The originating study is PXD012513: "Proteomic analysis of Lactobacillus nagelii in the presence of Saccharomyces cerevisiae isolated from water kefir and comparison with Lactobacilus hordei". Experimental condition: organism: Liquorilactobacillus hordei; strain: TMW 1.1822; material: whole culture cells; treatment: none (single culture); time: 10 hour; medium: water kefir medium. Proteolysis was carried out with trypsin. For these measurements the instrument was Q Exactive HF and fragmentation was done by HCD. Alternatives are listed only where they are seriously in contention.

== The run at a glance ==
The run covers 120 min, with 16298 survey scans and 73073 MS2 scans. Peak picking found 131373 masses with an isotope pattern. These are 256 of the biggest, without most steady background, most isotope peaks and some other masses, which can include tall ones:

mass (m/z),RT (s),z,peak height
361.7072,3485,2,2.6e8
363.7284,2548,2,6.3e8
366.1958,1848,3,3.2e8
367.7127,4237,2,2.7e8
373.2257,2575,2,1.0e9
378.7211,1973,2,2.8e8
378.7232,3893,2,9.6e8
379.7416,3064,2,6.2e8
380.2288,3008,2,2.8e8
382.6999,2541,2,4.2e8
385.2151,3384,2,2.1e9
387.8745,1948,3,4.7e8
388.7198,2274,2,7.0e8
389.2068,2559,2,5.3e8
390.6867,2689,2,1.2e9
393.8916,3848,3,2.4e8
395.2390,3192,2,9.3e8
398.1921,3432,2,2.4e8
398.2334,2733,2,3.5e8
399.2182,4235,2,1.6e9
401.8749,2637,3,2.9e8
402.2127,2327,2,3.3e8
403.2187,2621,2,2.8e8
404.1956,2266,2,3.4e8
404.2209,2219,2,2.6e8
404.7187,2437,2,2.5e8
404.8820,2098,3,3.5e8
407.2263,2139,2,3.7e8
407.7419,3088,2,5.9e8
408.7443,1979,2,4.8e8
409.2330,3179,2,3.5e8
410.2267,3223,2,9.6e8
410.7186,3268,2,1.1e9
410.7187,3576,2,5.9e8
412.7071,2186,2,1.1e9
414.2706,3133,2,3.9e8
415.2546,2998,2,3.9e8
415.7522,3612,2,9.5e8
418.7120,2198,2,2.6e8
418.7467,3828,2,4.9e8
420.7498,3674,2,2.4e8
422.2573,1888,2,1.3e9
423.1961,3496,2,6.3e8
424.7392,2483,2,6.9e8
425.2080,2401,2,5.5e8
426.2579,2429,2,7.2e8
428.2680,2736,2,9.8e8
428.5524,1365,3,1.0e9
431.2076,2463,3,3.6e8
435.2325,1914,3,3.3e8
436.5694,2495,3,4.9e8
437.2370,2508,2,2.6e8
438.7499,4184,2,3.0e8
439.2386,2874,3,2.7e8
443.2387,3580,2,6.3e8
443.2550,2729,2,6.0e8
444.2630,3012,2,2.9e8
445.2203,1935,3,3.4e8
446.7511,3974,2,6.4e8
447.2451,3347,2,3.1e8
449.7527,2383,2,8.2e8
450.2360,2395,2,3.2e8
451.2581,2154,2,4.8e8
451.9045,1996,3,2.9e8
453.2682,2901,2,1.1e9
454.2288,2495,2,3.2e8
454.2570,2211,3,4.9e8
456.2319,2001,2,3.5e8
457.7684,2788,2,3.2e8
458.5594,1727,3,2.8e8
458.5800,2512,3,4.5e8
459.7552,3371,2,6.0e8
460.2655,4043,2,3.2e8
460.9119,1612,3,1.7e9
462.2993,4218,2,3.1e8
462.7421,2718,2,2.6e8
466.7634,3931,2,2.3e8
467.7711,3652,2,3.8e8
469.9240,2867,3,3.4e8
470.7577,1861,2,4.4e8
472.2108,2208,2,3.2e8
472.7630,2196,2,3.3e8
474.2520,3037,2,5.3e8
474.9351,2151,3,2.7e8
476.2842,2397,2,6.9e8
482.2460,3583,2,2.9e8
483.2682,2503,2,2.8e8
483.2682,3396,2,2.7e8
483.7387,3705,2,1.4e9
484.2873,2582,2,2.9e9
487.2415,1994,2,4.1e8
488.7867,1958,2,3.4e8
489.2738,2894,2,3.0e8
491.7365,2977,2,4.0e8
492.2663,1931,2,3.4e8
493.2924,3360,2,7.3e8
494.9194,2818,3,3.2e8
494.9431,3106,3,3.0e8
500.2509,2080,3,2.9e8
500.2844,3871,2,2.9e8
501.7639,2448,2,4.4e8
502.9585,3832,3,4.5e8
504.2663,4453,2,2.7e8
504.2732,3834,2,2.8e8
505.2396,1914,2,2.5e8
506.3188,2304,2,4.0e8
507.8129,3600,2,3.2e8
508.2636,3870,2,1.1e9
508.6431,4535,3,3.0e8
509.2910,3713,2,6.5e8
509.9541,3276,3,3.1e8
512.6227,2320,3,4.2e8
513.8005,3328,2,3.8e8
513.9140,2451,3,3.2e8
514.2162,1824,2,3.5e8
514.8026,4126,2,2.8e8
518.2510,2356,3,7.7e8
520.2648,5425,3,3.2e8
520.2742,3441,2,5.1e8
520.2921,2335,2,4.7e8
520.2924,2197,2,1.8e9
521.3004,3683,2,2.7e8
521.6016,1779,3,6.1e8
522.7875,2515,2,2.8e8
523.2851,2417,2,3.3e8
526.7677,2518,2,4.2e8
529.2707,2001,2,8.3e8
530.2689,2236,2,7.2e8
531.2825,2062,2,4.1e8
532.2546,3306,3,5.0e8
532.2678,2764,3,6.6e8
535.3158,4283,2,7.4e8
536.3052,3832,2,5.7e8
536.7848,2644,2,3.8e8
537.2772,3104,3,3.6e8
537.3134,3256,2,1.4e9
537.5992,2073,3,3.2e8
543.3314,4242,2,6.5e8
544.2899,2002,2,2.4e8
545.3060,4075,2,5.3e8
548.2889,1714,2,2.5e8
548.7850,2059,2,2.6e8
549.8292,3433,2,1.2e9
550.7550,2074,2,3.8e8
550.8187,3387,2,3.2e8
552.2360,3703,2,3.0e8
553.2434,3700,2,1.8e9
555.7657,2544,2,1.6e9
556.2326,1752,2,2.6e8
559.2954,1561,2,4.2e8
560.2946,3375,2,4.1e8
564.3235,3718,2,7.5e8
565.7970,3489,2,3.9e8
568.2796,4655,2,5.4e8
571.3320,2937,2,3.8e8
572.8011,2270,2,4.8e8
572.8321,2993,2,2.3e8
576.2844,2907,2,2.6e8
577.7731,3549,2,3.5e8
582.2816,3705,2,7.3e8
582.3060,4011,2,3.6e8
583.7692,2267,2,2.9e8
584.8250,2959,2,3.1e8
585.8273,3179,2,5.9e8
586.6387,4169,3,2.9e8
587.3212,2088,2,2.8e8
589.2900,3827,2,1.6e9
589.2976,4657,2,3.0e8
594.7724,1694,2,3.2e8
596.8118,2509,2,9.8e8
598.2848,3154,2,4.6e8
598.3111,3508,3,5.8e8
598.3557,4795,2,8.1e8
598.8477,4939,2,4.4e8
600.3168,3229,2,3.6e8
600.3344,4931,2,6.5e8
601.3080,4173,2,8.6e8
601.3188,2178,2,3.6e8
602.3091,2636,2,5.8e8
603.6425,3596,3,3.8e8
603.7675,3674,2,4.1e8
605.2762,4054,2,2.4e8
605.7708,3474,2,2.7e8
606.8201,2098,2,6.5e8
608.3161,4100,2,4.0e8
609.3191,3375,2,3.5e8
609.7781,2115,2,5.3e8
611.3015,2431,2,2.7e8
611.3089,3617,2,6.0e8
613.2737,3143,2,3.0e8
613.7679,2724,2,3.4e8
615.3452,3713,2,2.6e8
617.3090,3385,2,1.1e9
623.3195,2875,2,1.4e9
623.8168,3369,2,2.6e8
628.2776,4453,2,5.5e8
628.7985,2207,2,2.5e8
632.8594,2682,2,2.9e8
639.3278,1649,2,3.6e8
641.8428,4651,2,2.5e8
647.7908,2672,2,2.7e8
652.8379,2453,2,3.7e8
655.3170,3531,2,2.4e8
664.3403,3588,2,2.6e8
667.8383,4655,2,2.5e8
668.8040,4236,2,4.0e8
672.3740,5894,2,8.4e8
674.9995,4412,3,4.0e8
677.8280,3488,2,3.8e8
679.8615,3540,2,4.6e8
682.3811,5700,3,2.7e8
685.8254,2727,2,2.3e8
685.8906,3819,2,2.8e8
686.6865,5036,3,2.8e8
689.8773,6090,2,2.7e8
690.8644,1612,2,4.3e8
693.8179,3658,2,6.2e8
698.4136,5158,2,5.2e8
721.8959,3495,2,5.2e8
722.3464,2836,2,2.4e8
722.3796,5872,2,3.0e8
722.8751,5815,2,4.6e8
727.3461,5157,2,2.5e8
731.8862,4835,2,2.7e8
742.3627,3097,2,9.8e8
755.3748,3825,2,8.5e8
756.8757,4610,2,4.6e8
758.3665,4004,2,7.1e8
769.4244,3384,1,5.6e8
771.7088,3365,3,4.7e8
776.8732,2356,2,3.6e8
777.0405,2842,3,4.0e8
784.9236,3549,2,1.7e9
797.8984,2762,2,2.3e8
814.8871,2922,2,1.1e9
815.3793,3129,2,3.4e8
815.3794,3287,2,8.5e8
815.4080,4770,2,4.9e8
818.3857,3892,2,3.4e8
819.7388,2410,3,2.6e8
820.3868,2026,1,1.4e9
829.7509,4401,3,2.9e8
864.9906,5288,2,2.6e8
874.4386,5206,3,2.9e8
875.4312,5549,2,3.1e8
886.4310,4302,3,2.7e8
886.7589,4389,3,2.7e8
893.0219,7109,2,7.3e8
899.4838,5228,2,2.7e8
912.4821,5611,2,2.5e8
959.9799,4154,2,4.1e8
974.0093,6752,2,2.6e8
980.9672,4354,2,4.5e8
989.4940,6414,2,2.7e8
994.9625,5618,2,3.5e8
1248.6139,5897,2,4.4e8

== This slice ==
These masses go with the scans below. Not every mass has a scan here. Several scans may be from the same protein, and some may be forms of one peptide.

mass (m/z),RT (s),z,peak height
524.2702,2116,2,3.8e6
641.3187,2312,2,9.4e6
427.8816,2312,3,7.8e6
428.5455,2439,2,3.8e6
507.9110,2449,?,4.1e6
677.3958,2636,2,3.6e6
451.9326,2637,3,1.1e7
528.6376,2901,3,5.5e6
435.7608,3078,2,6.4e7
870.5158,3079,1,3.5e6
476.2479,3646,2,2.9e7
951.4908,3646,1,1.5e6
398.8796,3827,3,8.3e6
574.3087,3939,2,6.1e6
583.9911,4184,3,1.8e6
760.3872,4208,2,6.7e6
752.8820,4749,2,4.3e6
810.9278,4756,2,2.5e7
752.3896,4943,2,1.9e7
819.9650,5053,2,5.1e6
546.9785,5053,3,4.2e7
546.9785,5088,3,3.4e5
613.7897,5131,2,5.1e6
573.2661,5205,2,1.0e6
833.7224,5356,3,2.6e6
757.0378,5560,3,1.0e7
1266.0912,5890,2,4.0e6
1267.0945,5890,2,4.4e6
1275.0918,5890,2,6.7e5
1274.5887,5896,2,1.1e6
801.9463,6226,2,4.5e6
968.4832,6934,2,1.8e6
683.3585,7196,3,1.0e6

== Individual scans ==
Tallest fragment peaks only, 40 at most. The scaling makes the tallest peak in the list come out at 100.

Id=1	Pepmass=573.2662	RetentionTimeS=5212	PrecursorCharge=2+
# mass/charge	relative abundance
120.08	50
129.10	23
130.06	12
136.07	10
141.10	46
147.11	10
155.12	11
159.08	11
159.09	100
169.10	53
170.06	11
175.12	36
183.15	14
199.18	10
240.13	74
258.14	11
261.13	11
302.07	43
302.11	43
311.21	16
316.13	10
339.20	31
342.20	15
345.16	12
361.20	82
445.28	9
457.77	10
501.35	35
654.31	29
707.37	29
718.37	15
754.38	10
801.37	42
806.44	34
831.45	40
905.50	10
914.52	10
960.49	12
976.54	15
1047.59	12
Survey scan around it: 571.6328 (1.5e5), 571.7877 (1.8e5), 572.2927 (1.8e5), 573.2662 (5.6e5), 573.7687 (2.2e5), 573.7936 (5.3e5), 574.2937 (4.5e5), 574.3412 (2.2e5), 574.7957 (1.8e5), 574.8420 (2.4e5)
What it could be:
- TGWFSDTFGK 0.90
From: Malate permease (BSQ49_01865, A0A3Q8C8P4, Liquorilactobacillus hordei)
Assignments:
Imm-W: 159.09
Imm-F: 120.08
y7: 801.37
y6: 654.31
y1-H2O: 129.10
b3: 345.16
b2: 159.08
y1: 147.11

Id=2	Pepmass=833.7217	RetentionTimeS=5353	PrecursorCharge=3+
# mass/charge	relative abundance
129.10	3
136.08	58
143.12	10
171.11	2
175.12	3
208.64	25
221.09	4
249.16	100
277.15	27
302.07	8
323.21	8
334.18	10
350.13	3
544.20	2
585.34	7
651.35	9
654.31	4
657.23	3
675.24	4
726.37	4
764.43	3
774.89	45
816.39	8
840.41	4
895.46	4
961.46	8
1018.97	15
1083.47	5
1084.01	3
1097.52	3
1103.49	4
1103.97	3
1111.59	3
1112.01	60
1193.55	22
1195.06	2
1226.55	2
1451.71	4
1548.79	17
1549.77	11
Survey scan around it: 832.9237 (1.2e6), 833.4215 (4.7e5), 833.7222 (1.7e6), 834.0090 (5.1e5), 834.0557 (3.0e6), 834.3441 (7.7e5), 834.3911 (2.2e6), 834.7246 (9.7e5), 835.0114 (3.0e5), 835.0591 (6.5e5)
What it could be:
- IYGEDGGQMPPKESDMITEFVR 0.99
From: Phosphoglucomutase (BSQ49_03095, A0A3Q8C8Z5, Liquorilactobacillus hordei)
Assignments:
a2: 249.16
y20++: 1112.01
Imm-Y: 136.08
y13++: 774.89
b2: 277.15
y21++: 1193.55
y13: 1548.79
y18++: 1018.97
b3: 334.18
y5: 651.35
y17++: 961.46
int. PPK: 323.21
y7: 895.46
int. YG: 221.09
y12: 1451.71
y14++: 840.41
y20-NH3++: 1103.49
int. PPKESD: 654.31
y12++: 726.37
y9: 1097.52
y1: 175.12
int. YGE: 350.13
y6: 764.43
y10: 1226.55

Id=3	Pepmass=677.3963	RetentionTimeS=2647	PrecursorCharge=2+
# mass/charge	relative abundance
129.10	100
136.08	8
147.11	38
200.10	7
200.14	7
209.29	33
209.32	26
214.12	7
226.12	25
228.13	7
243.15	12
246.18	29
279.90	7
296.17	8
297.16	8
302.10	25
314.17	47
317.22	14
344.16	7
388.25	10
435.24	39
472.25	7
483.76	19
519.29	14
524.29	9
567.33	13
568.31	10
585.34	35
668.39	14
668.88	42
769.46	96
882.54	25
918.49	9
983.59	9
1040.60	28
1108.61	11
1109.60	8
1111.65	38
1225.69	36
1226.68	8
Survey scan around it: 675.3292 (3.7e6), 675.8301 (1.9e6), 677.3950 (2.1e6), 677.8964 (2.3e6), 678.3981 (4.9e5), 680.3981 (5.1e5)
What it could be:
- KNAGTLPVNAAAVK 0.99
From: Phosphoglucomutase (BSQ49_03095, A0A3Q8C8Z5, Liquorilactobacillus hordei)
Assignments:
y1-H2O: 129.10
y8: 769.46
p-NH3++: 668.88
y1: 147.11
y12: 1111.65
y13: 1225.69
b6: 585.34
y2: 246.18
y11: 1040.60
b2-NH3: 226.12
y9: 882.54
b10++: 483.76
p-H2O++: 668.39
y3: 317.22
b11++: 519.29
b6-H2O: 567.33
b2: 243.15
b12: 1108.61
y4: 388.25
b6-NH3: 568.31
int. PVNAAA: 524.29
y10: 983.59
b3-H2O: 296.17
b3-NH3: 297.16
int. VN: 214.12
b5: 472.25
int. NAGT: 344.16

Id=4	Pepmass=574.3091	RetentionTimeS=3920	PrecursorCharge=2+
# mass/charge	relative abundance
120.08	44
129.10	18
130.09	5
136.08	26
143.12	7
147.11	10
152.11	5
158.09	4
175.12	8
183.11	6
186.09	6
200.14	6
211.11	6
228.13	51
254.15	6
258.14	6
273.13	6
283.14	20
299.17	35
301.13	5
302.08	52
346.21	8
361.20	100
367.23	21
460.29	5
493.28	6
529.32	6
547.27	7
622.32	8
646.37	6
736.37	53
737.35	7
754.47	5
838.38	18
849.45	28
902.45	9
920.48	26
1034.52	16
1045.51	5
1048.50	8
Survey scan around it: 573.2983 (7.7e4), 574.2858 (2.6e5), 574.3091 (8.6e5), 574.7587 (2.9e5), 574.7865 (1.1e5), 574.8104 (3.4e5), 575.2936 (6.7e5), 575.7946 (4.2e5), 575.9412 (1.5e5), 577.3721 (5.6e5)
What it could be:
- LNALNEFAQK 0.99
From: Aldo/keto reductase (BSQ49_00980, A0A3Q8CL37, Liquorilactobacillus hordei)
Assignments:
y6: 736.37
b2: 228.13
Imm-F: 120.08
b3: 299.17
y7: 849.45
y8: 920.48
y1-H2O: 129.10
y9: 1034.52
y1: 147.11
y3: 346.21
y5: 622.32
y4: 493.28
b2-NH3: 211.11
int. NA: 186.09
y2-NH3: 258.14
a2: 200.14
y1-NH3: 130.09
int. NA-CO: 158.09

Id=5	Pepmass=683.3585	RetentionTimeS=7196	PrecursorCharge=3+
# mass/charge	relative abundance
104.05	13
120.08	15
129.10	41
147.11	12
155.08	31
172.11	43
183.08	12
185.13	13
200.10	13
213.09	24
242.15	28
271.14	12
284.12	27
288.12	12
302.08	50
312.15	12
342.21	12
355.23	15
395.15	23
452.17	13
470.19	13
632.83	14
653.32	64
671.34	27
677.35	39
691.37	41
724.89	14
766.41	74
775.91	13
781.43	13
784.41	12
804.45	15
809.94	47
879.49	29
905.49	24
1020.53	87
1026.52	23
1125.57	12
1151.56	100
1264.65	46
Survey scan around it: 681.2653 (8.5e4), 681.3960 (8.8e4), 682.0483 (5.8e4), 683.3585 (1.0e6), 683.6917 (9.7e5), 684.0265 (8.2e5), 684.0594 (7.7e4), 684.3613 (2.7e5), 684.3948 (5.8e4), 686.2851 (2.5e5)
What it could be:
- QATEGLALLMDTLDEATKK 0.99
From: Phosphoglucomutase (BSQ49_03095, A0A3Q8C8Z5, Liquorilactobacillus hordei)
Assignments:
y10: 1151.56
y9: 1020.53
b8-H2O: 766.41
b7-H2O: 653.32
y15++: 809.94
y11: 1264.65
a2: 172.11
y6: 691.37
y1-H2O: 129.10
p-H2O+++: 677.35
b9-H2O: 879.49
int. GLA: 242.15
b7: 671.34
b3-NH3: 284.12
y8: 905.49
y7: 804.45
int. GLAL: 355.23
y13++: 724.89
y11++: 632.83
b2: 200.10
b5-NH3: 470.19
y14++: 781.43
Imm-M: 104.05
int. LA: 185.13
b11-H2O: 1125.57
y1: 147.11
b8: 784.41
b2-NH3: 183.08
int. TEG: 288.12

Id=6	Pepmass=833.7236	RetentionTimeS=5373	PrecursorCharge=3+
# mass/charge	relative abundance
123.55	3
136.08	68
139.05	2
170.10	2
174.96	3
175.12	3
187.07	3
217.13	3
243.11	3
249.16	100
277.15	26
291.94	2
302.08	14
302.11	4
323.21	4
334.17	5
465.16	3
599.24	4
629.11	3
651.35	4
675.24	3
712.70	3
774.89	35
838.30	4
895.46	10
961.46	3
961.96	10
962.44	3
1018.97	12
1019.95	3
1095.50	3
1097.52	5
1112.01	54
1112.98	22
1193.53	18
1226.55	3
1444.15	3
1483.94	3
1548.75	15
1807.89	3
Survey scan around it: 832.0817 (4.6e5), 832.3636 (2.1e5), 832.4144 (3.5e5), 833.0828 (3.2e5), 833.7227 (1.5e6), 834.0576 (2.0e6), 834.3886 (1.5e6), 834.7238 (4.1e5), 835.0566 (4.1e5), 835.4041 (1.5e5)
Same precursor as scan 2 and at about the same time. Recurring here: that scan's y7, y9, y10, y13++, y17++, y18++, y20++ and y21++.
What it could be:
- IYGEDGGQMPPKESDMITEFVR 0.99
From: Phosphoglucomutase (BSQ49_03095, A0A3Q8C8Z5, Liquorilactobacillus hordei)
Assignments:
a2: 249.16
Imm-Y: 136.08
y20++: 1112.01
y13++: 774.89
b2: 277.15
y21++: 1193.53
y13: 1548.75
y18++: 1018.97
y7: 895.46
y9: 1097.52
b3: 334.17
y5: 651.35
int. PPK: 323.21
y1: 175.12
y10: 1226.55
int. GE: 187.07
y17++: 961.46
y15: 1807.89
int. GGQ: 243.11

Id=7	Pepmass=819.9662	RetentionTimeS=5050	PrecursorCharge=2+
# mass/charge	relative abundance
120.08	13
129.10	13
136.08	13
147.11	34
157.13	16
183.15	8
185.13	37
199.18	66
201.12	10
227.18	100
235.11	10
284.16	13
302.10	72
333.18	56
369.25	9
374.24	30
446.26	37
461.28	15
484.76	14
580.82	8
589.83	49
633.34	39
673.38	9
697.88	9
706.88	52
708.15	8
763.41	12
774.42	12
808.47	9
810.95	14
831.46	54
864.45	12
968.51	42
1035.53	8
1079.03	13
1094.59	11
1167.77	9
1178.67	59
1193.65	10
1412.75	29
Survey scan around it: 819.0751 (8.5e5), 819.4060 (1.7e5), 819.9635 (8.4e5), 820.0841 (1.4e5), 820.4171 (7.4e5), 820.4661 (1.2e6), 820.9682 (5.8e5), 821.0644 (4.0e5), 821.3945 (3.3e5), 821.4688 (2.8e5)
What it could be:
- LIFSPLHGTGAVLGEK 0.99
From: Phosphoglucomutase (BSQ49_03095, A0A3Q8C8Z5, Liquorilactobacillus hordei)
Assignments:
b2: 227.18
a2: 199.18
y12: 1178.67
y3: 333.18
y9: 831.46
y14++: 706.88
y12++: 589.83
y10: 968.51
y13++: 633.34
y4: 446.26
y1: 147.11
b3: 374.24
y14: 1412.75
b4: 461.28
p-H2O++: 810.95
y10++: 484.76
Imm-F: 120.08
y1-H2O: 129.10
y15++: 763.41
y8: 774.42
b11: 1094.59
b12: 1193.65
int. FS: 235.11
y14-H2O++: 697.88
y7: 673.38
b7: 808.47
y12-H2O++: 580.82

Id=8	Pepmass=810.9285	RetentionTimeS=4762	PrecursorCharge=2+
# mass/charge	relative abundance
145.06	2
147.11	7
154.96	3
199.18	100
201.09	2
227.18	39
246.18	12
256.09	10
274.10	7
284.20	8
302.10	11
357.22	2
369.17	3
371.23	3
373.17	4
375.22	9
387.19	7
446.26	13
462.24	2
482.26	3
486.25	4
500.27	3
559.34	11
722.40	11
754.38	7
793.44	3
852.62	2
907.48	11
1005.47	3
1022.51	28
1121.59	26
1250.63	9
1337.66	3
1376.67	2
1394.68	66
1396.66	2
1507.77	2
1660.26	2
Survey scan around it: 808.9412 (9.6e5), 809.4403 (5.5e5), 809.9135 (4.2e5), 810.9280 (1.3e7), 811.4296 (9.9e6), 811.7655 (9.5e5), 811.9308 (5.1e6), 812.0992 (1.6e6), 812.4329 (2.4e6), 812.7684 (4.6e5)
What it could be:
- IIGSEVDNAYLAEVK 0.99
From: Phosphoglucomutase (BSQ49_03095, A0A3Q8C8Z5, Liquorilactobacillus hordei)
Assignments:
a2: 199.18
y13: 1394.68
b2: 227.18
y9: 1022.51
y10: 1121.59
y4: 446.26
y2: 246.18
y5: 559.34
y8: 907.48
y6: 722.40
int. GSE-H2O: 256.09
y11: 1250.63
y3: 375.22
b3: 284.20
int. GSE: 274.10
y14++: 754.38
y1: 147.11
int. IGSE: 387.19
int. GSEV: 373.17
y7: 793.44
b4: 371.23
b5-H2O: 482.26
b5: 500.27
y12: 1337.66
y13-H2O: 1376.67
int. GS: 145.06
y14: 1507.77
int. AE: 201.09
y3-H2O: 357.22

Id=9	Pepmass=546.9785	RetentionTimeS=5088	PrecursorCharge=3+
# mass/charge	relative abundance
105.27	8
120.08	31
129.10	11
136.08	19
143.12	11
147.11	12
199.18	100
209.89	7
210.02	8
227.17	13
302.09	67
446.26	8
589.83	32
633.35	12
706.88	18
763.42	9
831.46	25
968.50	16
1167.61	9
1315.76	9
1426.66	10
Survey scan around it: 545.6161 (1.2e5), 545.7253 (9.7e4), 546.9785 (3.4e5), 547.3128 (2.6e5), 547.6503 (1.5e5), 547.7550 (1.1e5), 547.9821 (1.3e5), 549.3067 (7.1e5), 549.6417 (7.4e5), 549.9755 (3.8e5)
The same neutral mass as scan 7, at another charge. Recurring here: scan 7's b2, y1, y4, y9, y12++, y13++, y14++ and y15++.
What it could be:
- LIFSPLHGTGAVLGEK 0.99
From: Phosphoglucomutase (BSQ49_03095, A0A3Q8C8Z5, Liquorilactobacillus hordei)
Assignments:
a2: 199.18
y12++: 589.83
Imm-F: 120.08
y9: 831.46
y14++: 706.88
b2: 227.17
y1: 147.11
y13++: 633.35
y1-H2O: 129.10
y15++: 763.42
y4: 446.26

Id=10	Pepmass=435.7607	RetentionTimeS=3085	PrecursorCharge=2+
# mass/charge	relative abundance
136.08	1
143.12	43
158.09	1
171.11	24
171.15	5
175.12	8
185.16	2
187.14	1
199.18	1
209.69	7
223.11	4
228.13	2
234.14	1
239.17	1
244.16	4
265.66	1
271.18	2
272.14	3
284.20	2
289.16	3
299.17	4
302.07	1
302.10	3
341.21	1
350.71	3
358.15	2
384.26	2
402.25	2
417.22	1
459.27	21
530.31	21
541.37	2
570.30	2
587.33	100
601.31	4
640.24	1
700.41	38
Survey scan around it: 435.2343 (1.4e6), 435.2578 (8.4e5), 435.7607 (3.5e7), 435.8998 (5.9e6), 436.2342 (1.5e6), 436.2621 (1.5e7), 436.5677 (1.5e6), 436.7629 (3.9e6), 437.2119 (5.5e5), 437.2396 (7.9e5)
What it could be:
- GIIGAGINR 0.99
From: Phosphoglucomutase (BSQ49_03095, A0A3Q8C8Z5, Liquorilactobacillus hordei)
Assignments:
y6: 587.33
a2: 143.12
y7: 700.41
b2: 171.11
y5: 530.31
y4: 459.27
y1: 175.12
int. IGAG: 299.17
y7++: 350.71
y2: 289.16
y2-NH3: 272.14
y6-NH3: 570.30
b3: 284.20
y3: 402.25
int. IN: 228.13
b4: 341.21
y1-NH3: 158.09
y5++: 265.66

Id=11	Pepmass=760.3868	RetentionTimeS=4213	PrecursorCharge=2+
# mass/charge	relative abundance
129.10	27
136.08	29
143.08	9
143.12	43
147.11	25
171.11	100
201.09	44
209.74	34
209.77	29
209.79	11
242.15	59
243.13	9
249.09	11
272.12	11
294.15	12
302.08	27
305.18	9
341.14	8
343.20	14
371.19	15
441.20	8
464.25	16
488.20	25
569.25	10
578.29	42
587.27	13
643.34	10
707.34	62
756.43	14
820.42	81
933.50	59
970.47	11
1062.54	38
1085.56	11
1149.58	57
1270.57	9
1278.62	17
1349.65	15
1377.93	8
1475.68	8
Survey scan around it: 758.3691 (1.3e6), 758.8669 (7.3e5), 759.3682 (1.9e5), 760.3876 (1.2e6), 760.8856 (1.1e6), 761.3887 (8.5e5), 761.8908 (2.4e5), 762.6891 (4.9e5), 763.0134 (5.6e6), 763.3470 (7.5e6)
What it could be:
- VAAESEILENGLM(+15.99)K 0.99
From: Phosphoglucomutase (BSQ49_03095, A0A3Q8C8Z5, Liquorilactobacillus hordei)
Assignments:
b2: 171.11
y7: 820.42
y6: 707.34
b3: 242.15
y8: 933.50
y10: 1149.58
int. AE: 201.09
a2: 143.12
y5: 578.29
y9: 1062.54
y1-H2O: 129.10
y1: 147.11
y11: 1278.62
y4: 464.25
b4: 371.19
y12: 1349.65
a4: 343.20
y7-CH4SO: 756.43
b6: 587.27
y2: 294.15
int. AAE: 272.12
y6-CH4SO: 643.34
b6-H2O: 569.25
int. EI: 243.13
int. AA: 143.08

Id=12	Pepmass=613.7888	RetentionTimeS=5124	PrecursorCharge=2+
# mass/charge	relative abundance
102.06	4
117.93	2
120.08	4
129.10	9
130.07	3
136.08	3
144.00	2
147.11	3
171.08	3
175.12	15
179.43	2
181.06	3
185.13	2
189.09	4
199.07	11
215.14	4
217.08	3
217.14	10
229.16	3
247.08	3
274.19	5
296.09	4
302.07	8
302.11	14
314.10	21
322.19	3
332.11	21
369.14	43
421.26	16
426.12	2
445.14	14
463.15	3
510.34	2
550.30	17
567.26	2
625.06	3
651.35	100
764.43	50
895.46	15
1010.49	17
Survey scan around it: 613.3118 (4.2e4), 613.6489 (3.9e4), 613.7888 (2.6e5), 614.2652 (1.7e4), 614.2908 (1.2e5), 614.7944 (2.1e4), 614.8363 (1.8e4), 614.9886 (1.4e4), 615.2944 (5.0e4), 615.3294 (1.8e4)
Against scan 2, the neutral mass is about 1272.58 Da lighter. Shared peaks include that scan's y1, y5, y6 and y7.
What it could be:
- ESDMITEFVR 0.99
From: Phosphoglucomutase (BSQ49_03095, A0A3Q8C8Z5, Liquorilactobacillus hordei)
Assignments:
y5: 651.35
y6: 764.43
b3-H2O: 314.10
b3: 332.11
y8: 1010.49
y4: 550.30
y3: 421.26
y7: 895.46
y1: 175.12
b4-H2O: 445.14
b2-H2O: 199.07
y2: 274.19
Imm-F: 120.08
int. IT: 215.14
a2: 189.09
a1: 102.06
int. DM: 247.08
b2: 217.08
b4: 463.15

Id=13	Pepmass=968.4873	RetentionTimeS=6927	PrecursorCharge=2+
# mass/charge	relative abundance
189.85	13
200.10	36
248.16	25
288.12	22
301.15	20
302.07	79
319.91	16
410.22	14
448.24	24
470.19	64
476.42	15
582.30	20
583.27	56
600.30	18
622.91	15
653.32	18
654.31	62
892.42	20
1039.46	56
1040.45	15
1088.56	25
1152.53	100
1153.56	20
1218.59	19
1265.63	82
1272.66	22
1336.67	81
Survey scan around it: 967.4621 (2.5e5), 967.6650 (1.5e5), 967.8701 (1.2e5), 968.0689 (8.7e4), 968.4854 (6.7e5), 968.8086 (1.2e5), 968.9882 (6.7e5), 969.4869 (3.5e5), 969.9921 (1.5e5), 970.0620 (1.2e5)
Against scan 5, this peptide measures about 112.09 Da lighter. The peaks in common include scan 5's b2. Moved by the same mass: that scan's y10 to 1039.46 (y9 here), y11 to 1152.53 (y10 here).
What it could be:
- QATEGLALLM(+15.99)DTLDEATK 0.90
From: Phosphoglucomutase (BSQ49_03095, A0A3Q8C8Z5, Liquorilactobacillus hordei)
Assignments:
y10: 1152.53
y11: 1265.63
y12: 1336.67
b5-NH3: 470.19
b7-NH3: 654.31
y9: 1039.46
b6-NH3: 583.27
b2: 200.10
y2: 248.16
y4: 448.24
int. TEG: 288.12
b3: 301.15
y8: 892.42
b6: 600.30
b7-H2O: 653.32

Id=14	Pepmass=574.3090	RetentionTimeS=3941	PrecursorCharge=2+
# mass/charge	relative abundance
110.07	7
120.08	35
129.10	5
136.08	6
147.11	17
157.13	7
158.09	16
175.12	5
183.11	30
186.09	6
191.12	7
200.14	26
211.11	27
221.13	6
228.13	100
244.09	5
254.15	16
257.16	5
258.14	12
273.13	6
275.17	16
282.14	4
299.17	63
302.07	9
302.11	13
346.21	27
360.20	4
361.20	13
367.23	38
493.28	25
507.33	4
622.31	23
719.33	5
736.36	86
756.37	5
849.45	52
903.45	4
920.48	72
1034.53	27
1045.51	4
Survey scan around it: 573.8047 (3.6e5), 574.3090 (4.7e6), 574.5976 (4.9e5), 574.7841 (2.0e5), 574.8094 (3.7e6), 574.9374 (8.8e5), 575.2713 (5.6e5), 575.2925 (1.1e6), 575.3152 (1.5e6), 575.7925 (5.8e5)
The same precursor as scan 4 and at about the same time. Recurring here: scan 4's y1, y3, y4, y5, y6, y7, y8 and y9.
What it could be:
- LNALNEFAQK 0.99
From: Aldo/keto reductase (BSQ49_00980, A0A3Q8CL37, Liquorilactobacillus hordei)
Assignments:
b2: 228.13
y6: 736.36
y8: 920.48
b3: 299.17
y7: 849.45
Imm-F: 120.08
b2-NH3: 211.11
y9: 1034.53
y3: 346.21
a2: 200.14
y4: 493.28
y5: 622.31
y1: 147.11
int. NA-CO: 158.09
y2: 275.17
y2-NH3: 258.14
int. NA: 186.09
y1-H2O: 129.10
int. NE: 244.09
y6-NH3: 719.33
y2-H2O: 257.16
b3-NH3: 282.14
y8-NH3: 903.45

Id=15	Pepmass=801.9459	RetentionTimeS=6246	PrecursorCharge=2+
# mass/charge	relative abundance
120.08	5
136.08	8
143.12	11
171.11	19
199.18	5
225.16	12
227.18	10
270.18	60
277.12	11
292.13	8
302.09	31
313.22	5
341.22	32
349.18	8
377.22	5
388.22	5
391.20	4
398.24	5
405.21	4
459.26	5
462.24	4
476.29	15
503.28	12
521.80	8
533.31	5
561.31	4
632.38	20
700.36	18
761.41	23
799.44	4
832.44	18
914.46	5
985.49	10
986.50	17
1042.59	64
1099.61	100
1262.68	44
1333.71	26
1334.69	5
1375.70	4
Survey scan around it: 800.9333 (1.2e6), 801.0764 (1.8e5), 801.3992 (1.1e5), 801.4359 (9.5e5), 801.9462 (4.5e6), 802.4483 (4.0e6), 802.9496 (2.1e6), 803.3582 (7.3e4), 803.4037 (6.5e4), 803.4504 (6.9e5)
What it could be:
- GLVAYGPLAEGLLSSR 0.99
From: Aldo/keto reductase (BSQ49_00980, A0A3Q8CL37, Liquorilactobacillus hordei)
Assignments:
y11: 1099.61
y10: 1042.59
b3: 270.18
y12: 1262.68
b4: 341.22
y13: 1333.71
y7: 761.41
y6: 632.38
b2: 171.11
y8: 832.44
a2: 143.12
y3: 349.18
int. AYG: 292.13
y10++: 521.80
Imm-Y: 136.08
a6: 533.31
a4: 313.22
int. VAYG: 391.20
b6: 561.31
Another precursor seems to contribute: ILFEIADVPEEVAR, charge 2, m/z 800.93; its peaks: b2 227.18, b4 503.28, y6 700.36, y8 914.46, y9 985.49

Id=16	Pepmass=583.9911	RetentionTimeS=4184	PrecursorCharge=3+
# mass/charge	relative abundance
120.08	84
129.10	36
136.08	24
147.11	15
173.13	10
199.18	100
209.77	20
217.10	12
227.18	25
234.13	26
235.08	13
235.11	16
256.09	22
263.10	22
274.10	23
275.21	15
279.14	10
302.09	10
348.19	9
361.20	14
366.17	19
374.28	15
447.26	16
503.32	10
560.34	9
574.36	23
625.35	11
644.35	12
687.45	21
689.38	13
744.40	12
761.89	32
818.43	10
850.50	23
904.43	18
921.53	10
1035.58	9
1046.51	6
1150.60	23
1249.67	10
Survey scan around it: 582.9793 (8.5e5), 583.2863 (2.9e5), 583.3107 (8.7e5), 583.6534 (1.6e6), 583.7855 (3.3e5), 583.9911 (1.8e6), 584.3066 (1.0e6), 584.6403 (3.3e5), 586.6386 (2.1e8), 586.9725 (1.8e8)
What it could be:
- IIGSEVDNAYLAEVKK at M+1 0.90
From: Phosphoglucomutase (BSQ49_03095, A0A3Q8C8Z5, Liquorilactobacillus hordei)
Assignments:
a2: 199.18
y1-H2O: 129.10
y14++: 761.89
b2: 227.18
Imm-Y: 136.08
y10: 1150.60
y5: 574.36
y7: 850.50
int. GSE: 274.10
int. GSE-H2O: 256.09
y6: 687.45
int. AY: 235.11
y3: 374.28
y1: 147.11
y2: 275.21
y11++: 625.35
y11: 1249.67
y15++: 818.43
y4: 503.32
y8: 921.53
int. AYL: 348.19
y9: 1035.58

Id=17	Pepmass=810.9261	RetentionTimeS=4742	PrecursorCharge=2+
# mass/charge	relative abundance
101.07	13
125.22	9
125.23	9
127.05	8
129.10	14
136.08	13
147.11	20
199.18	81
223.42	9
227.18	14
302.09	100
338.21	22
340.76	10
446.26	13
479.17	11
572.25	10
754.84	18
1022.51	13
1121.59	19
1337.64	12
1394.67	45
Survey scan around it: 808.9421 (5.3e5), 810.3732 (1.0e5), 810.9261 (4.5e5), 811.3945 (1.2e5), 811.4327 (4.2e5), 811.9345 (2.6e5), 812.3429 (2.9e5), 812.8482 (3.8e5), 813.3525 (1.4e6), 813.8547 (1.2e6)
Same precursor as scan 8 and at about the same time. Recurring here: that scan's b2, y1, y4, y9, y10, y12 and y13.
What it could be:
- IIGSEVDNAYLAEVK 0.90
From: Phosphoglucomutase (BSQ49_03095, A0A3Q8C8Z5, Liquorilactobacillus hordei)
Assignments:
a2: 199.18
y13: 1394.67
y1: 147.11
y10: 1121.59
y1-H2O: 129.10
b2: 227.18
y9: 1022.51
Imm-Y: 136.08
y4: 446.26
y12: 1337.64

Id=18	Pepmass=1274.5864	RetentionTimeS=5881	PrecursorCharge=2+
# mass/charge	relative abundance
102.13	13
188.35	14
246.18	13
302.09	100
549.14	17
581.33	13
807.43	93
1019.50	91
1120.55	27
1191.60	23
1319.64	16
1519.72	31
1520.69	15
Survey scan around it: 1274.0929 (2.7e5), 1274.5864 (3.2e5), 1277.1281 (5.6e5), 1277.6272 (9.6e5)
What it could be:
- GAGFSNFTM(+15.99)VAEQATPDPEFSTVK at M+1 0.80
- GAGFSN(+0.98)FTM(+15.99)VAEQATPDPEFSTVK 0.10
From: Phosphoglucomutase (BSQ49_03095, A0A3Q8C8Z5, Liquorilactobacillus hordei)
Assignments (best match):
y7: 807.43
y9: 1019.50
y14: 1519.72
y10: 1120.55
y11: 1191.60
y12: 1319.64
y5: 581.33
y2: 246.18

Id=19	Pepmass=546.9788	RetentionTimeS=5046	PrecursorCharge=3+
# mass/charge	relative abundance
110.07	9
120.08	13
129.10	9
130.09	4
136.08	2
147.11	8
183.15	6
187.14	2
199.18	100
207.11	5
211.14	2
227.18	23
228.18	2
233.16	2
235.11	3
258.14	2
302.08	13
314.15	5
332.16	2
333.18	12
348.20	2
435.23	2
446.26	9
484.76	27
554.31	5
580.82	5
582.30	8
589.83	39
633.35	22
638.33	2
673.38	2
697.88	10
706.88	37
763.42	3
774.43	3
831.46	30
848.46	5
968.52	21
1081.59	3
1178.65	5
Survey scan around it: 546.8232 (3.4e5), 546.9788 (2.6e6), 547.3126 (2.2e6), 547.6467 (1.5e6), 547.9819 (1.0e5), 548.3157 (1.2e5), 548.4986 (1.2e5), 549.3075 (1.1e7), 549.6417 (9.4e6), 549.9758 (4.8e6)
The same precursor as scan 9. Recurring here: that scan's b2, y1, y4, y9, y12++, y13++, y14++ and y15++.
What it could be:
- LIFSPLHGTGAVLGEK 0.99
From: Phosphoglucomutase (BSQ49_03095, A0A3Q8C8Z5, Liquorilactobacillus hordei)
Assignments:
a2: 199.18
y12++: 589.83
y14++: 706.88
y9: 831.46
y10++: 484.76
b2: 227.18
y13++: 633.35
y10: 968.52
Imm-F: 120.08
y3: 333.18
y14-H2O++: 697.88
y1-H2O: 129.10
y4: 446.26
Imm-H: 110.07
y1: 147.11
int. PL-CO: 183.15
int. FSP-H2O: 314.15
y12-H2O++: 580.82
int. FS-CO: 207.11
y12: 1178.65
y1-NH3: 130.09
y8: 774.43
int. FS: 235.11
y15++: 763.42
y11: 1081.59
int. SPLH: 435.23
int. FSP: 332.16
y7: 673.38
int. PL: 211.14
y2-H2O: 258.14
int. PLH: 348.20

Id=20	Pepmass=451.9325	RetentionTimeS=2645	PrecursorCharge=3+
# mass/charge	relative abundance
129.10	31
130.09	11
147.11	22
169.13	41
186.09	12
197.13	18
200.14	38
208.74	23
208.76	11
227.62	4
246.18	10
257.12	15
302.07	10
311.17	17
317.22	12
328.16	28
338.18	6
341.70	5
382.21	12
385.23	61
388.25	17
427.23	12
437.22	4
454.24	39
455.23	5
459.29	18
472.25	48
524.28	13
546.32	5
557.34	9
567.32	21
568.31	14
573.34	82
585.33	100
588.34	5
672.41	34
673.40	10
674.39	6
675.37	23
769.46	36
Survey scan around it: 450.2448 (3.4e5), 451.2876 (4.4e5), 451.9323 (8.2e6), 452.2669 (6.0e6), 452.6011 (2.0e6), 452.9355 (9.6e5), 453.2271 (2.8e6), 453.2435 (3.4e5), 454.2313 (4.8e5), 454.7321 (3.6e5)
Same neutral mass as scan 3, at another charge and at about the same time. Recurring here: scan 3's b5, b6, y1, y2, y3, y4 and y8.
What it could be:
- KNAGTLPVNAAAVK 0.99
From: Phosphoglucomutase (BSQ49_03095, A0A3Q8C8Z5, Liquorilactobacillus hordei)
Assignments:
b6: 585.33
y6: 573.34
y8++: 385.23
b5: 472.25
int. PV-CO: 169.13
b5-H2O: 454.24
y8: 769.46
y7: 672.41
y1-H2O: 129.10
int. NAAA: 328.16
y1: 147.11
b6-H2O: 567.32
int. PV: 197.13
y5: 459.29
int. PVN: 311.17
y4: 388.25
int. NAA: 257.12
b6-NH3: 568.31
int. PVNAAA: 524.28
int. NA: 186.09
int. PVNA: 382.21
y3: 317.22
y1-NH3: 130.09
y2: 246.18
a6: 557.34
b5-NH3: 455.23
b7++: 341.70
b5-H2O++: 227.62

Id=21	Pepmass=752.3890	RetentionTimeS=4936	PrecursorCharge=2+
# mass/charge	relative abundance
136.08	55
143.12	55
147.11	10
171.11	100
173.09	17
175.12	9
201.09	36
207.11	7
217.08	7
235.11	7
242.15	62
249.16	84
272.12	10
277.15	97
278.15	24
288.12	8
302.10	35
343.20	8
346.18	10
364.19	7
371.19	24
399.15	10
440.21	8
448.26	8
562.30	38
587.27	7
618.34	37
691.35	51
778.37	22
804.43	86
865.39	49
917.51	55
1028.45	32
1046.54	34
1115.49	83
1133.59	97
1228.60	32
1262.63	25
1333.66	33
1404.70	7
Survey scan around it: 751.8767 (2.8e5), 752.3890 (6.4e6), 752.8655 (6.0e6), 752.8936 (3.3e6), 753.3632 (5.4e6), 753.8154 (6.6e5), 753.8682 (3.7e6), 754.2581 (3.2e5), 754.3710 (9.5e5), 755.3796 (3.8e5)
Against scan 11, this peptide measures about 16.00 Da lighter. Shared peaks include that scan's b2, b3, b4, b6 and y1. Shifted by that mass: that scan's y2 to 278.15, y4 to 448.26, y5 to 562.30, y6 to 691.35, y7 to 804.43.
What it could be:
- VAAESEILENGLMK 0.99
From: Phosphoglucomutase (BSQ49_03095, A0A3Q8C8Z5, Liquorilactobacillus hordei)
Assignments:
b2: 171.11
y10: 1133.59
y7: 804.43
b3: 242.15
y8: 917.51
a2: 143.12
y6: 691.35
y5: 562.30
int. AE: 201.09
y9: 1046.54
y12: 1333.66
y11: 1262.63
y2: 278.15
b4: 371.19
int. AE-CO: 173.09
y1: 147.11
int. AAE: 272.12
y4: 448.26
b5-H2O: 440.21
int. AES: 288.12
a4: 343.20
y13: 1404.70
b6: 587.27
int. ES: 217.08

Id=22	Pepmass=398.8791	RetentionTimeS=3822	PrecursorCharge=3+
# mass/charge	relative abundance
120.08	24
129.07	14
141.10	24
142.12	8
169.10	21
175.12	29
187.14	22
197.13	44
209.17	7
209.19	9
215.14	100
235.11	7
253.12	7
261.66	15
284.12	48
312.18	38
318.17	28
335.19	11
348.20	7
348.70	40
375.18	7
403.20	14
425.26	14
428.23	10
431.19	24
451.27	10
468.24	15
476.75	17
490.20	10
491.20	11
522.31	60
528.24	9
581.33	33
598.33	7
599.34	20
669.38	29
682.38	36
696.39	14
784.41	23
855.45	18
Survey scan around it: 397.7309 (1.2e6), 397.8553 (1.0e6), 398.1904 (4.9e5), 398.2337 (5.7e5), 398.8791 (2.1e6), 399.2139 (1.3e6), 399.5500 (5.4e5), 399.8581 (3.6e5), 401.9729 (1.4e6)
What it could be:
- EIPADFPIHR 0.99
From: Aldo/keto reductase (BSQ49_00980, A0A3Q8CL37, Liquorilactobacillus hordei)
Assignments:
a2: 215.14
y4: 522.31
int. PAD: 284.12
y2: 312.18
y5: 669.38
y1: 175.12
y8+++: 318.17
int. PA-CO: 141.10
Imm-F: 120.08
int. PADF: 431.19
y6: 784.41
int. PA: 169.10
y7: 855.45
y8++: 476.75
y4++: 261.66
y8-NH3++: 468.24
y3: 425.26
y5++: 335.19
y7++: 428.23
int. PADFP: 528.24

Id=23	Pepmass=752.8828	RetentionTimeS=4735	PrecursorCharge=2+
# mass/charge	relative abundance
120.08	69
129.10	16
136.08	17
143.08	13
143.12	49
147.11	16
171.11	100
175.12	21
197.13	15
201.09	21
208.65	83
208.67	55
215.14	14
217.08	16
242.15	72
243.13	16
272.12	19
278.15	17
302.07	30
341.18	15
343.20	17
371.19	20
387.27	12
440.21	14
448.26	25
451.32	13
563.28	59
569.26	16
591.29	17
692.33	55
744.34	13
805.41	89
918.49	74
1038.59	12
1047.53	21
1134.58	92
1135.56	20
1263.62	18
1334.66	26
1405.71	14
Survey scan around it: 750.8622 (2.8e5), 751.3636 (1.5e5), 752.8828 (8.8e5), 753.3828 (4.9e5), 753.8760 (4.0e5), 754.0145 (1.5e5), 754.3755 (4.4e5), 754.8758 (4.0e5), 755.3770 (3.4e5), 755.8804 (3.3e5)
Compared with scan 21, this peptide measures about 0.99 Da heavier. The peaks in common include scan 21's b2, b3, b4, y1, y2 and y4. Moved by the same mass: scan 21's y5 to 563.28, y6 to 692.33, y7 to 805.41, y8 to 918.49, y9 to 1047.53.
What it could be:
- VAAESEILEN(+0.98)GLMK 0.99
From: Phosphoglucomutase (BSQ49_03095, A0A3Q8C8Z5, Liquorilactobacillus hordei)
Assignments:
b2: 171.11
y10: 1134.58
y7: 805.41
y8: 918.49
b3: 242.15
y5: 563.28
y6: 692.33
a2: 143.12
y12: 1334.66
y4: 448.26
y9: 1047.53
int. AE: 201.09
b4: 371.19
int. AAE: 272.12
y11: 1263.62
y2: 278.15
a4: 343.20
y1: 147.11
int. EI: 243.13
b6-H2O: 569.26
int. ES: 217.08
y1-H2O: 129.10
int. EI-CO: 215.14
y13: 1405.71
b5-H2O: 440.21
int. AA: 143.08

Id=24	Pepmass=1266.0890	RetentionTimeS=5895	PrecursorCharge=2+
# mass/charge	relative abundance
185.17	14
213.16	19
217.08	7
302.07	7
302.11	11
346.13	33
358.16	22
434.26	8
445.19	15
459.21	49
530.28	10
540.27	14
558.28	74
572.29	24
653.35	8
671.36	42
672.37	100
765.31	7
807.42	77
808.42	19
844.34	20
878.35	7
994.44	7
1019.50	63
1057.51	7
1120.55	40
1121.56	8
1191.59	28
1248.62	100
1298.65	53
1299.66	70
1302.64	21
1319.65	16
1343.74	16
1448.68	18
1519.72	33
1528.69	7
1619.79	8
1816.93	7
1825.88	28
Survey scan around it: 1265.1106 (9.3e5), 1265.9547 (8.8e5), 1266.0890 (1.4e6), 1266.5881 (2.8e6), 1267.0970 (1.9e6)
What it could be:
- GAGFSNFTMVAEQATPDPEFSTVK 0.90
From: Phosphoglucomutase (BSQ49_03095, A0A3Q8C8Z5, Liquorilactobacillus hordei)
Assignments:
y7: 807.42
y9: 1019.50
y10: 1120.55
y14: 1519.72
y11: 1191.59
y13: 1448.68
y12: 1319.65
y4: 434.26
b10-H2O: 994.44
b8-NH3: 765.31

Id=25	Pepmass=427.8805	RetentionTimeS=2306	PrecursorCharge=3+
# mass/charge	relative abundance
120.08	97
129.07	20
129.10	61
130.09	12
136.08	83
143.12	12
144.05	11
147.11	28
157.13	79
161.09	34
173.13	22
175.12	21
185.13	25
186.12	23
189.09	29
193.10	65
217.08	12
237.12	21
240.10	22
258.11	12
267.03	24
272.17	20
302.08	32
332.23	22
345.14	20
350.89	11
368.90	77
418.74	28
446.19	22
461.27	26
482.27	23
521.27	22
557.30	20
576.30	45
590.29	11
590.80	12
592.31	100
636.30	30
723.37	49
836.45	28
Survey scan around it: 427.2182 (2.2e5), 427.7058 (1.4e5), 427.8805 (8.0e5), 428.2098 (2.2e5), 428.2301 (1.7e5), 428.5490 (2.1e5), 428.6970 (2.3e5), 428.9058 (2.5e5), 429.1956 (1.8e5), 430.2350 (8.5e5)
What it could be:
- TSEQIFDEGKK 0.99
From: Aldo/keto reductase (BSQ49_00980, A0A3Q8CL37, Liquorilactobacillus hordei)
Assignments:
Imm-F: 120.08
y1-H2O: 129.10
y6: 723.37
y5: 576.30
a2: 161.09
b2: 189.09
y1: 147.11
y7: 836.45
y4: 461.27
y3: 332.23
b4: 446.19
int. SEQ: 345.14
y10++: 590.80
y1-NH3: 130.09

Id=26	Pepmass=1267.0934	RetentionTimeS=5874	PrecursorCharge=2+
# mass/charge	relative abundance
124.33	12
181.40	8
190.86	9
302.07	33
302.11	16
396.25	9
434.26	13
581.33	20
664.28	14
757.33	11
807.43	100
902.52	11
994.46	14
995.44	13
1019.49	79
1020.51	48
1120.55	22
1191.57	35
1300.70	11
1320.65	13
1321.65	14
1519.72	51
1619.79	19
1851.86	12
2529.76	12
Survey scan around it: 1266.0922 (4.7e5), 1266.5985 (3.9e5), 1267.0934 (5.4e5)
What it could be:
- GAGFSNFTMVAEQATPDPEFSTVK at M+2 0.85
- none of these 0.15
From: Phosphoglucomutase (BSQ49_03095, A0A3Q8C8Z5, Liquorilactobacillus hordei)
Assignments:
y7: 807.43
y9: 1019.49
y14: 1519.72
y11: 1191.57
y10: 1120.55
y5: 581.33
b10-H2O: 994.46
b7-NH3: 664.28
b10-NH3: 995.44
y4: 434.26

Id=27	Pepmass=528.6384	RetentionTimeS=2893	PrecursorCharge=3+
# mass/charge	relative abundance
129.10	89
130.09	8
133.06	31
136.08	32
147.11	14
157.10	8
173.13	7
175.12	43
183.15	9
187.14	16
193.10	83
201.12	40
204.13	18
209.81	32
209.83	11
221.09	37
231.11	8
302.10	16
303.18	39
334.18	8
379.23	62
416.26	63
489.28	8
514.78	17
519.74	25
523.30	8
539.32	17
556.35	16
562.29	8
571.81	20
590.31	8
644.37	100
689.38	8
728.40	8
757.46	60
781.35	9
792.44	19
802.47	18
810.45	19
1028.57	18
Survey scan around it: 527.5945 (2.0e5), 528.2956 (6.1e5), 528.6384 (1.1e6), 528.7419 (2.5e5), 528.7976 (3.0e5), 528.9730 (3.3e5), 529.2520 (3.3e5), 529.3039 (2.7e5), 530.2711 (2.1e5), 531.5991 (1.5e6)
What it could be:
- KVTINPELVKEEGK 0.99
From: Phosphoglucomutase (BSQ49_03095, A0A3Q8C8Z5, Liquorilactobacillus hordei)
Assignments:
y1-H2O: 129.10
y10++: 571.81
y2: 204.13
y7: 802.47
y9: 1028.57
y9++: 514.78
b5-NH3: 539.32
b5: 556.35
y1: 147.11
y6: 689.38
y1-NH3: 130.09
y5: 590.31
y13++: 728.40

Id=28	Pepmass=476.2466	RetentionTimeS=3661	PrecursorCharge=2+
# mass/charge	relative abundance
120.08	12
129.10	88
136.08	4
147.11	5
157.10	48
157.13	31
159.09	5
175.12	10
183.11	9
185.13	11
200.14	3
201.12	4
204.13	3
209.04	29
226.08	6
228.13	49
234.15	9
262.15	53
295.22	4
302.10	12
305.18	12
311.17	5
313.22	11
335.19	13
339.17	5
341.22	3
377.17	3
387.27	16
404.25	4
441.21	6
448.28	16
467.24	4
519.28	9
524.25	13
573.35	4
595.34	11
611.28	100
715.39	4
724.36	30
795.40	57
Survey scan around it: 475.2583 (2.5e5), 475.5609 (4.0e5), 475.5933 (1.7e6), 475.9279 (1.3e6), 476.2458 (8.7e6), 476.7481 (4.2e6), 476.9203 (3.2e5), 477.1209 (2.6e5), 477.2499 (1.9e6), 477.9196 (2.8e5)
What it could be:
- GVAISFDSR 0.99
From: Phosphoglucomutase (BSQ49_03095, A0A3Q8C8Z5, Liquorilactobacillus hordei)
Assignments:
y5: 611.28
a2: 129.10
y7: 795.40
y2: 262.15
b3: 228.13
b2: 157.10
int. AI-CO: 157.13
y6: 724.36
y4: 524.25
Imm-F: 120.08
int. AI: 185.13
a4: 313.22
y1: 175.12
int. IS-H2O: 183.11
int. IS: 201.12
p-H2O++: 467.24
a3: 200.14
y3: 377.17
b4: 341.22

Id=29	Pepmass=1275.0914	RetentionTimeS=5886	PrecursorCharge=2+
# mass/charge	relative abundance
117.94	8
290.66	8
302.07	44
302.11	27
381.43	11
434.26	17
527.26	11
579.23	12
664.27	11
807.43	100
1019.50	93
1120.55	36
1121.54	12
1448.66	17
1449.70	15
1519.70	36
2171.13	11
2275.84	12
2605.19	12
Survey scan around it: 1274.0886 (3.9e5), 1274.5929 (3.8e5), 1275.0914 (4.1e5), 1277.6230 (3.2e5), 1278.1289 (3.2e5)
What it could be:
- GAGFSNFTM(+15.99)VAEQATPDPEFSTVK at M+2 0.90
From: Phosphoglucomutase (BSQ49_03095, A0A3Q8C8Z5, Liquorilactobacillus hordei)
Assignments:
y7: 807.43
y9: 1019.50
y10: 1120.55
y13: 1448.66
y4: 434.26
b7-NH3: 664.27

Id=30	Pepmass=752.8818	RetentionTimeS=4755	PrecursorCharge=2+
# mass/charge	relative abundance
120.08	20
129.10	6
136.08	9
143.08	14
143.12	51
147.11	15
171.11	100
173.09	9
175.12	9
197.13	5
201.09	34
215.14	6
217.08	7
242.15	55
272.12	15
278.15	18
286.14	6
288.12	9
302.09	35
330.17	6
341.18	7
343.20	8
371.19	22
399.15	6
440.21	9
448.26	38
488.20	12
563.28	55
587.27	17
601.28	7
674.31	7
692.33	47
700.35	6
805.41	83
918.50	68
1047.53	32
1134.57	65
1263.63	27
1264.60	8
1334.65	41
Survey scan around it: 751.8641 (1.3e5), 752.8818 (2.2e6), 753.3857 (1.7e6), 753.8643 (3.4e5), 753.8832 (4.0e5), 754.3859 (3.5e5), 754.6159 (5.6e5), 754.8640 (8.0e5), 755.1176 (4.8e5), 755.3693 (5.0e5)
The same precursor as scan 23 and at about the same time. Shared peaks include scan 23's y5, y6, y7, y8, y9, y10, y11 and y12.
What it could be:
- VAAESEILEN(+0.98)GLMK 0.99
From: Phosphoglucomutase (BSQ49_03095, A0A3Q8C8Z5, Liquorilactobacillus hordei)
Assignments:
b2: 171.11
y7: 805.41
y8: 918.50
y10: 1134.57
y5: 563.28
b3: 242.15
a2: 143.12
y6: 692.33
y12: 1334.65
y4: 448.26
int. AE: 201.09
y9: 1047.53
y11: 1263.63
b4: 371.19
y2: 278.15
b6: 587.27
y1: 147.11
int. AAE: 272.12
int. AA: 143.08
b5-H2O: 440.21
int. AE-CO: 173.09
int. AES: 288.12
a4: 343.20
y6-H2O: 674.31
int. ES: 217.08
b7: 700.35
int. SEI: 330.17
y1-H2O: 129.10
int. N(+0.98)GL: 286.14

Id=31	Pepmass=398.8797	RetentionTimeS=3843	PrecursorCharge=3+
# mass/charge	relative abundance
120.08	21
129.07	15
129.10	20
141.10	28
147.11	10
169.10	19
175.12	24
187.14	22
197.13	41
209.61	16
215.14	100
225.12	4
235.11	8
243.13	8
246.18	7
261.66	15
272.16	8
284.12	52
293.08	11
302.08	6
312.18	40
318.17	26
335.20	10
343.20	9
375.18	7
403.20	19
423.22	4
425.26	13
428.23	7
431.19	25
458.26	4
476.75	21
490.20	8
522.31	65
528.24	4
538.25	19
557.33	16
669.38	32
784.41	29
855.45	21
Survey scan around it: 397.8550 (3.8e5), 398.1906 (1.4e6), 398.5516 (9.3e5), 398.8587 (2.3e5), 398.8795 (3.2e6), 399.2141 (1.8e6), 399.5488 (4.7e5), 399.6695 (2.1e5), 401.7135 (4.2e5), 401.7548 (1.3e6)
Same precursor as scan 22 and at about the same time. Recurring here: that scan's y4++, y5, y5++, y6, y7, y7++, y8++ and y8+++.
What it could be:
- EIPADFPIHR 0.99
From: Aldo/keto reductase (BSQ49_00980, A0A3Q8CL37, Liquorilactobacillus hordei)
Assignments:
a2: 215.14
y4: 522.31
int. PAD: 284.12
y2: 312.18
y5: 669.38
y6: 784.41
int. PA-CO: 141.10
y8+++: 318.17
int. PADF: 431.19
y1: 175.12
y7: 855.45
Imm-F: 120.08
y8++: 476.75
int. PA: 169.10
y4++: 261.66
y3: 425.26
y5++: 335.20
b2: 243.13
y7++: 428.23
b2-H2O: 225.12
int. PADFP: 528.24

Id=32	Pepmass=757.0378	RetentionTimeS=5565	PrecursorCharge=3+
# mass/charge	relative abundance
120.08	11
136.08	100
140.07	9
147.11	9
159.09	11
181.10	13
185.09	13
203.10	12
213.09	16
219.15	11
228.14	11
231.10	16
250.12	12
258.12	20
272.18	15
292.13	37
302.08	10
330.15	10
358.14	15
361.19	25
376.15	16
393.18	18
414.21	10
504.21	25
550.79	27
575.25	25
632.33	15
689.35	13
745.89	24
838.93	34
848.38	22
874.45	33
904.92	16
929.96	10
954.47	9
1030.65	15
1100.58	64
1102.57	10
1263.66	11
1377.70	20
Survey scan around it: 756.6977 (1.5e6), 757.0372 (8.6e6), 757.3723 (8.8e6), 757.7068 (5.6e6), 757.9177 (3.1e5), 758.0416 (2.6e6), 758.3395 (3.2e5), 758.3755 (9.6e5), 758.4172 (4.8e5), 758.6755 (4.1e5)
What it could be:
- ETYQAWINYPELDKELEK 0.90
From: Phosphoglucomutase (BSQ49_03095, A0A3Q8C8Z5, Liquorilactobacillus hordei)
Assignments:
Imm-Y: 136.08
y9: 1100.58
int. YQ: 292.13
y13++: 838.93
y14++: 874.45
y9++: 550.79
b5-H2O: 575.25
b4-H2O: 504.21
y12++: 745.89
int. AW: 258.12
y11: 1377.70
int. TYQ: 393.18
b2: 231.10
b2-H2O: 213.09
b3-H2O: 376.15
y10++: 632.33
y11++: 689.35
a2: 203.10
int. IN: 228.14
y10: 1263.66
Imm-W: 159.09
int. WIN: 414.21
y15-NH3++: 929.96
y1: 147.11

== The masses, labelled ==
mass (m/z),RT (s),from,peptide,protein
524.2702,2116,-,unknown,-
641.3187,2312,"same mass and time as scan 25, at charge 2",TSEQIFDEGKK,Aldo/keto reductase (A0A3Q8CL37)
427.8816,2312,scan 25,TSEQIFDEGKK,Aldo/keto reductase (A0A3Q8CL37)
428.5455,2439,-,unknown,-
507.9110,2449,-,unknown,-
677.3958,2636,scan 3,KNAGTLPVNAAAVK,Phosphoglucomutase (A0A3Q8C8Z5)
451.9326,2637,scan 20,KNAGTLPVNAAAVK,Phosphoglucomutase (A0A3Q8C8Z5)
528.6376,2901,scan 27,KVTINPELVKEEGK,Phosphoglucomutase (A0A3Q8C8Z5)
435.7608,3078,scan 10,GIIGAGINR,Phosphoglucomutase (A0A3Q8C8Z5)
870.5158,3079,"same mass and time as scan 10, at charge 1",GIIGAGINR,Phosphoglucomutase (A0A3Q8C8Z5)
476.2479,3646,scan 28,GVAISFDSR,Phosphoglucomutase (A0A3Q8C8Z5)
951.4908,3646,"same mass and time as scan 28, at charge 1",GVAISFDSR,Phosphoglucomutase (A0A3Q8C8Z5)
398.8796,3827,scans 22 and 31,EIPADFPIHR,Aldo/keto reductase (A0A3Q8CL37)
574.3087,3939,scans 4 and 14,LNALNEFAQK,Aldo/keto reductase (A0A3Q8CL37)
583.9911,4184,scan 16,IIGSEVDNAYLAEVKK at M+1,Phosphoglucomutase (A0A3Q8C8Z5)
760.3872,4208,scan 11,VAAESEILENGLM(+15.99)K,Phosphoglucomutase (A0A3Q8C8Z5)
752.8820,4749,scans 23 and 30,VAAESEILEN(+0.98)GLMK,Phosphoglucomutase (A0A3Q8C8Z5)
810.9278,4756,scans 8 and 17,IIGSEVDNAYLAEVK,Phosphoglucomutase (A0A3Q8C8Z5)
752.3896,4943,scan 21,VAAESEILENGLMK,Phosphoglucomutase (A0A3Q8C8Z5)
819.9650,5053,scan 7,LIFSPLHGTGAVLGEK,Phosphoglucomutase (A0A3Q8C8Z5)
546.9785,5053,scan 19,LIFSPLHGTGAVLGEK,Phosphoglucomutase (A0A3Q8C8Z5)
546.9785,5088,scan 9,LIFSPLHGTGAVLGEK,Phosphoglucomutase (A0A3Q8C8Z5)
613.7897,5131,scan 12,ESDMITEFVR,Phosphoglucomutase (A0A3Q8C8Z5)
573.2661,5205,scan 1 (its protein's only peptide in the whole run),TGWFSDTFGK,Malate permease (A0A3Q8C8P4) (rests on one peptide)
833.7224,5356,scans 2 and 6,IYGEDGGQMPPKESDMITEFVR,Phosphoglucomutase (A0A3Q8C8Z5)
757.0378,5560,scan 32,ETYQAWINYPELDKELEK,Phosphoglucomutase (A0A3Q8C8Z5)
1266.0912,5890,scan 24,GAGFSNFTMVAEQATPDPEFSTVK,Phosphoglucomutase (A0A3Q8C8Z5)
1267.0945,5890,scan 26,GAGFSNFTMVAEQATPDPEFSTVK at M+2,Phosphoglucomutase (A0A3Q8C8Z5)
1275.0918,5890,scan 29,GAGFSNFTM(+15.99)VAEQATPDPEFSTVK at M+2,Phosphoglucomutase (A0A3Q8C8Z5)
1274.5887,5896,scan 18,GAGFSNFTM(+15.99)VAEQATPDPEFSTVK at M+1 (uncertain),Phosphoglucomutase (A0A3Q8C8Z5)
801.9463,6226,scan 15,GLVAYGPLAEGLLSSR,Aldo/keto reductase (A0A3Q8CL37)
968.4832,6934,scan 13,QATEGLALLM(+15.99)DTLDEATK,Phosphoglucomutase (A0A3Q8C8Z5)
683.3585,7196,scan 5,QATEGLALLMDTLDEATKK,Phosphoglucomutase (A0A3Q8C8Z5)

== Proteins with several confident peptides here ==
- Scans 2, 3, 5, 6, 7, 8, 9, 10, 11, 12, 13, 16, 17, 18, 19, 20, 21, 23, 24, 26, 27, 28, 29, 30 and 32: 14 peptides of Phosphoglucomutase (BSQ49_03095, A0A3Q8C8Z5, Liquorilactobacillus hordei). These scans cover residues 5-22, 51-59, 67-85, 87-95, 157-178, 188-230, 234-249, 253-276 and 343-356 of its 575 residues.
- Scans 4, 14, 15, 22, 25 and 31: 4 peptides of Aldo/keto reductase (BSQ49_00980, A0A3Q8CL37, Liquorilactobacillus hordei). These scans cover residues 218-233, 237-257 and 263-272 of its 330 residues.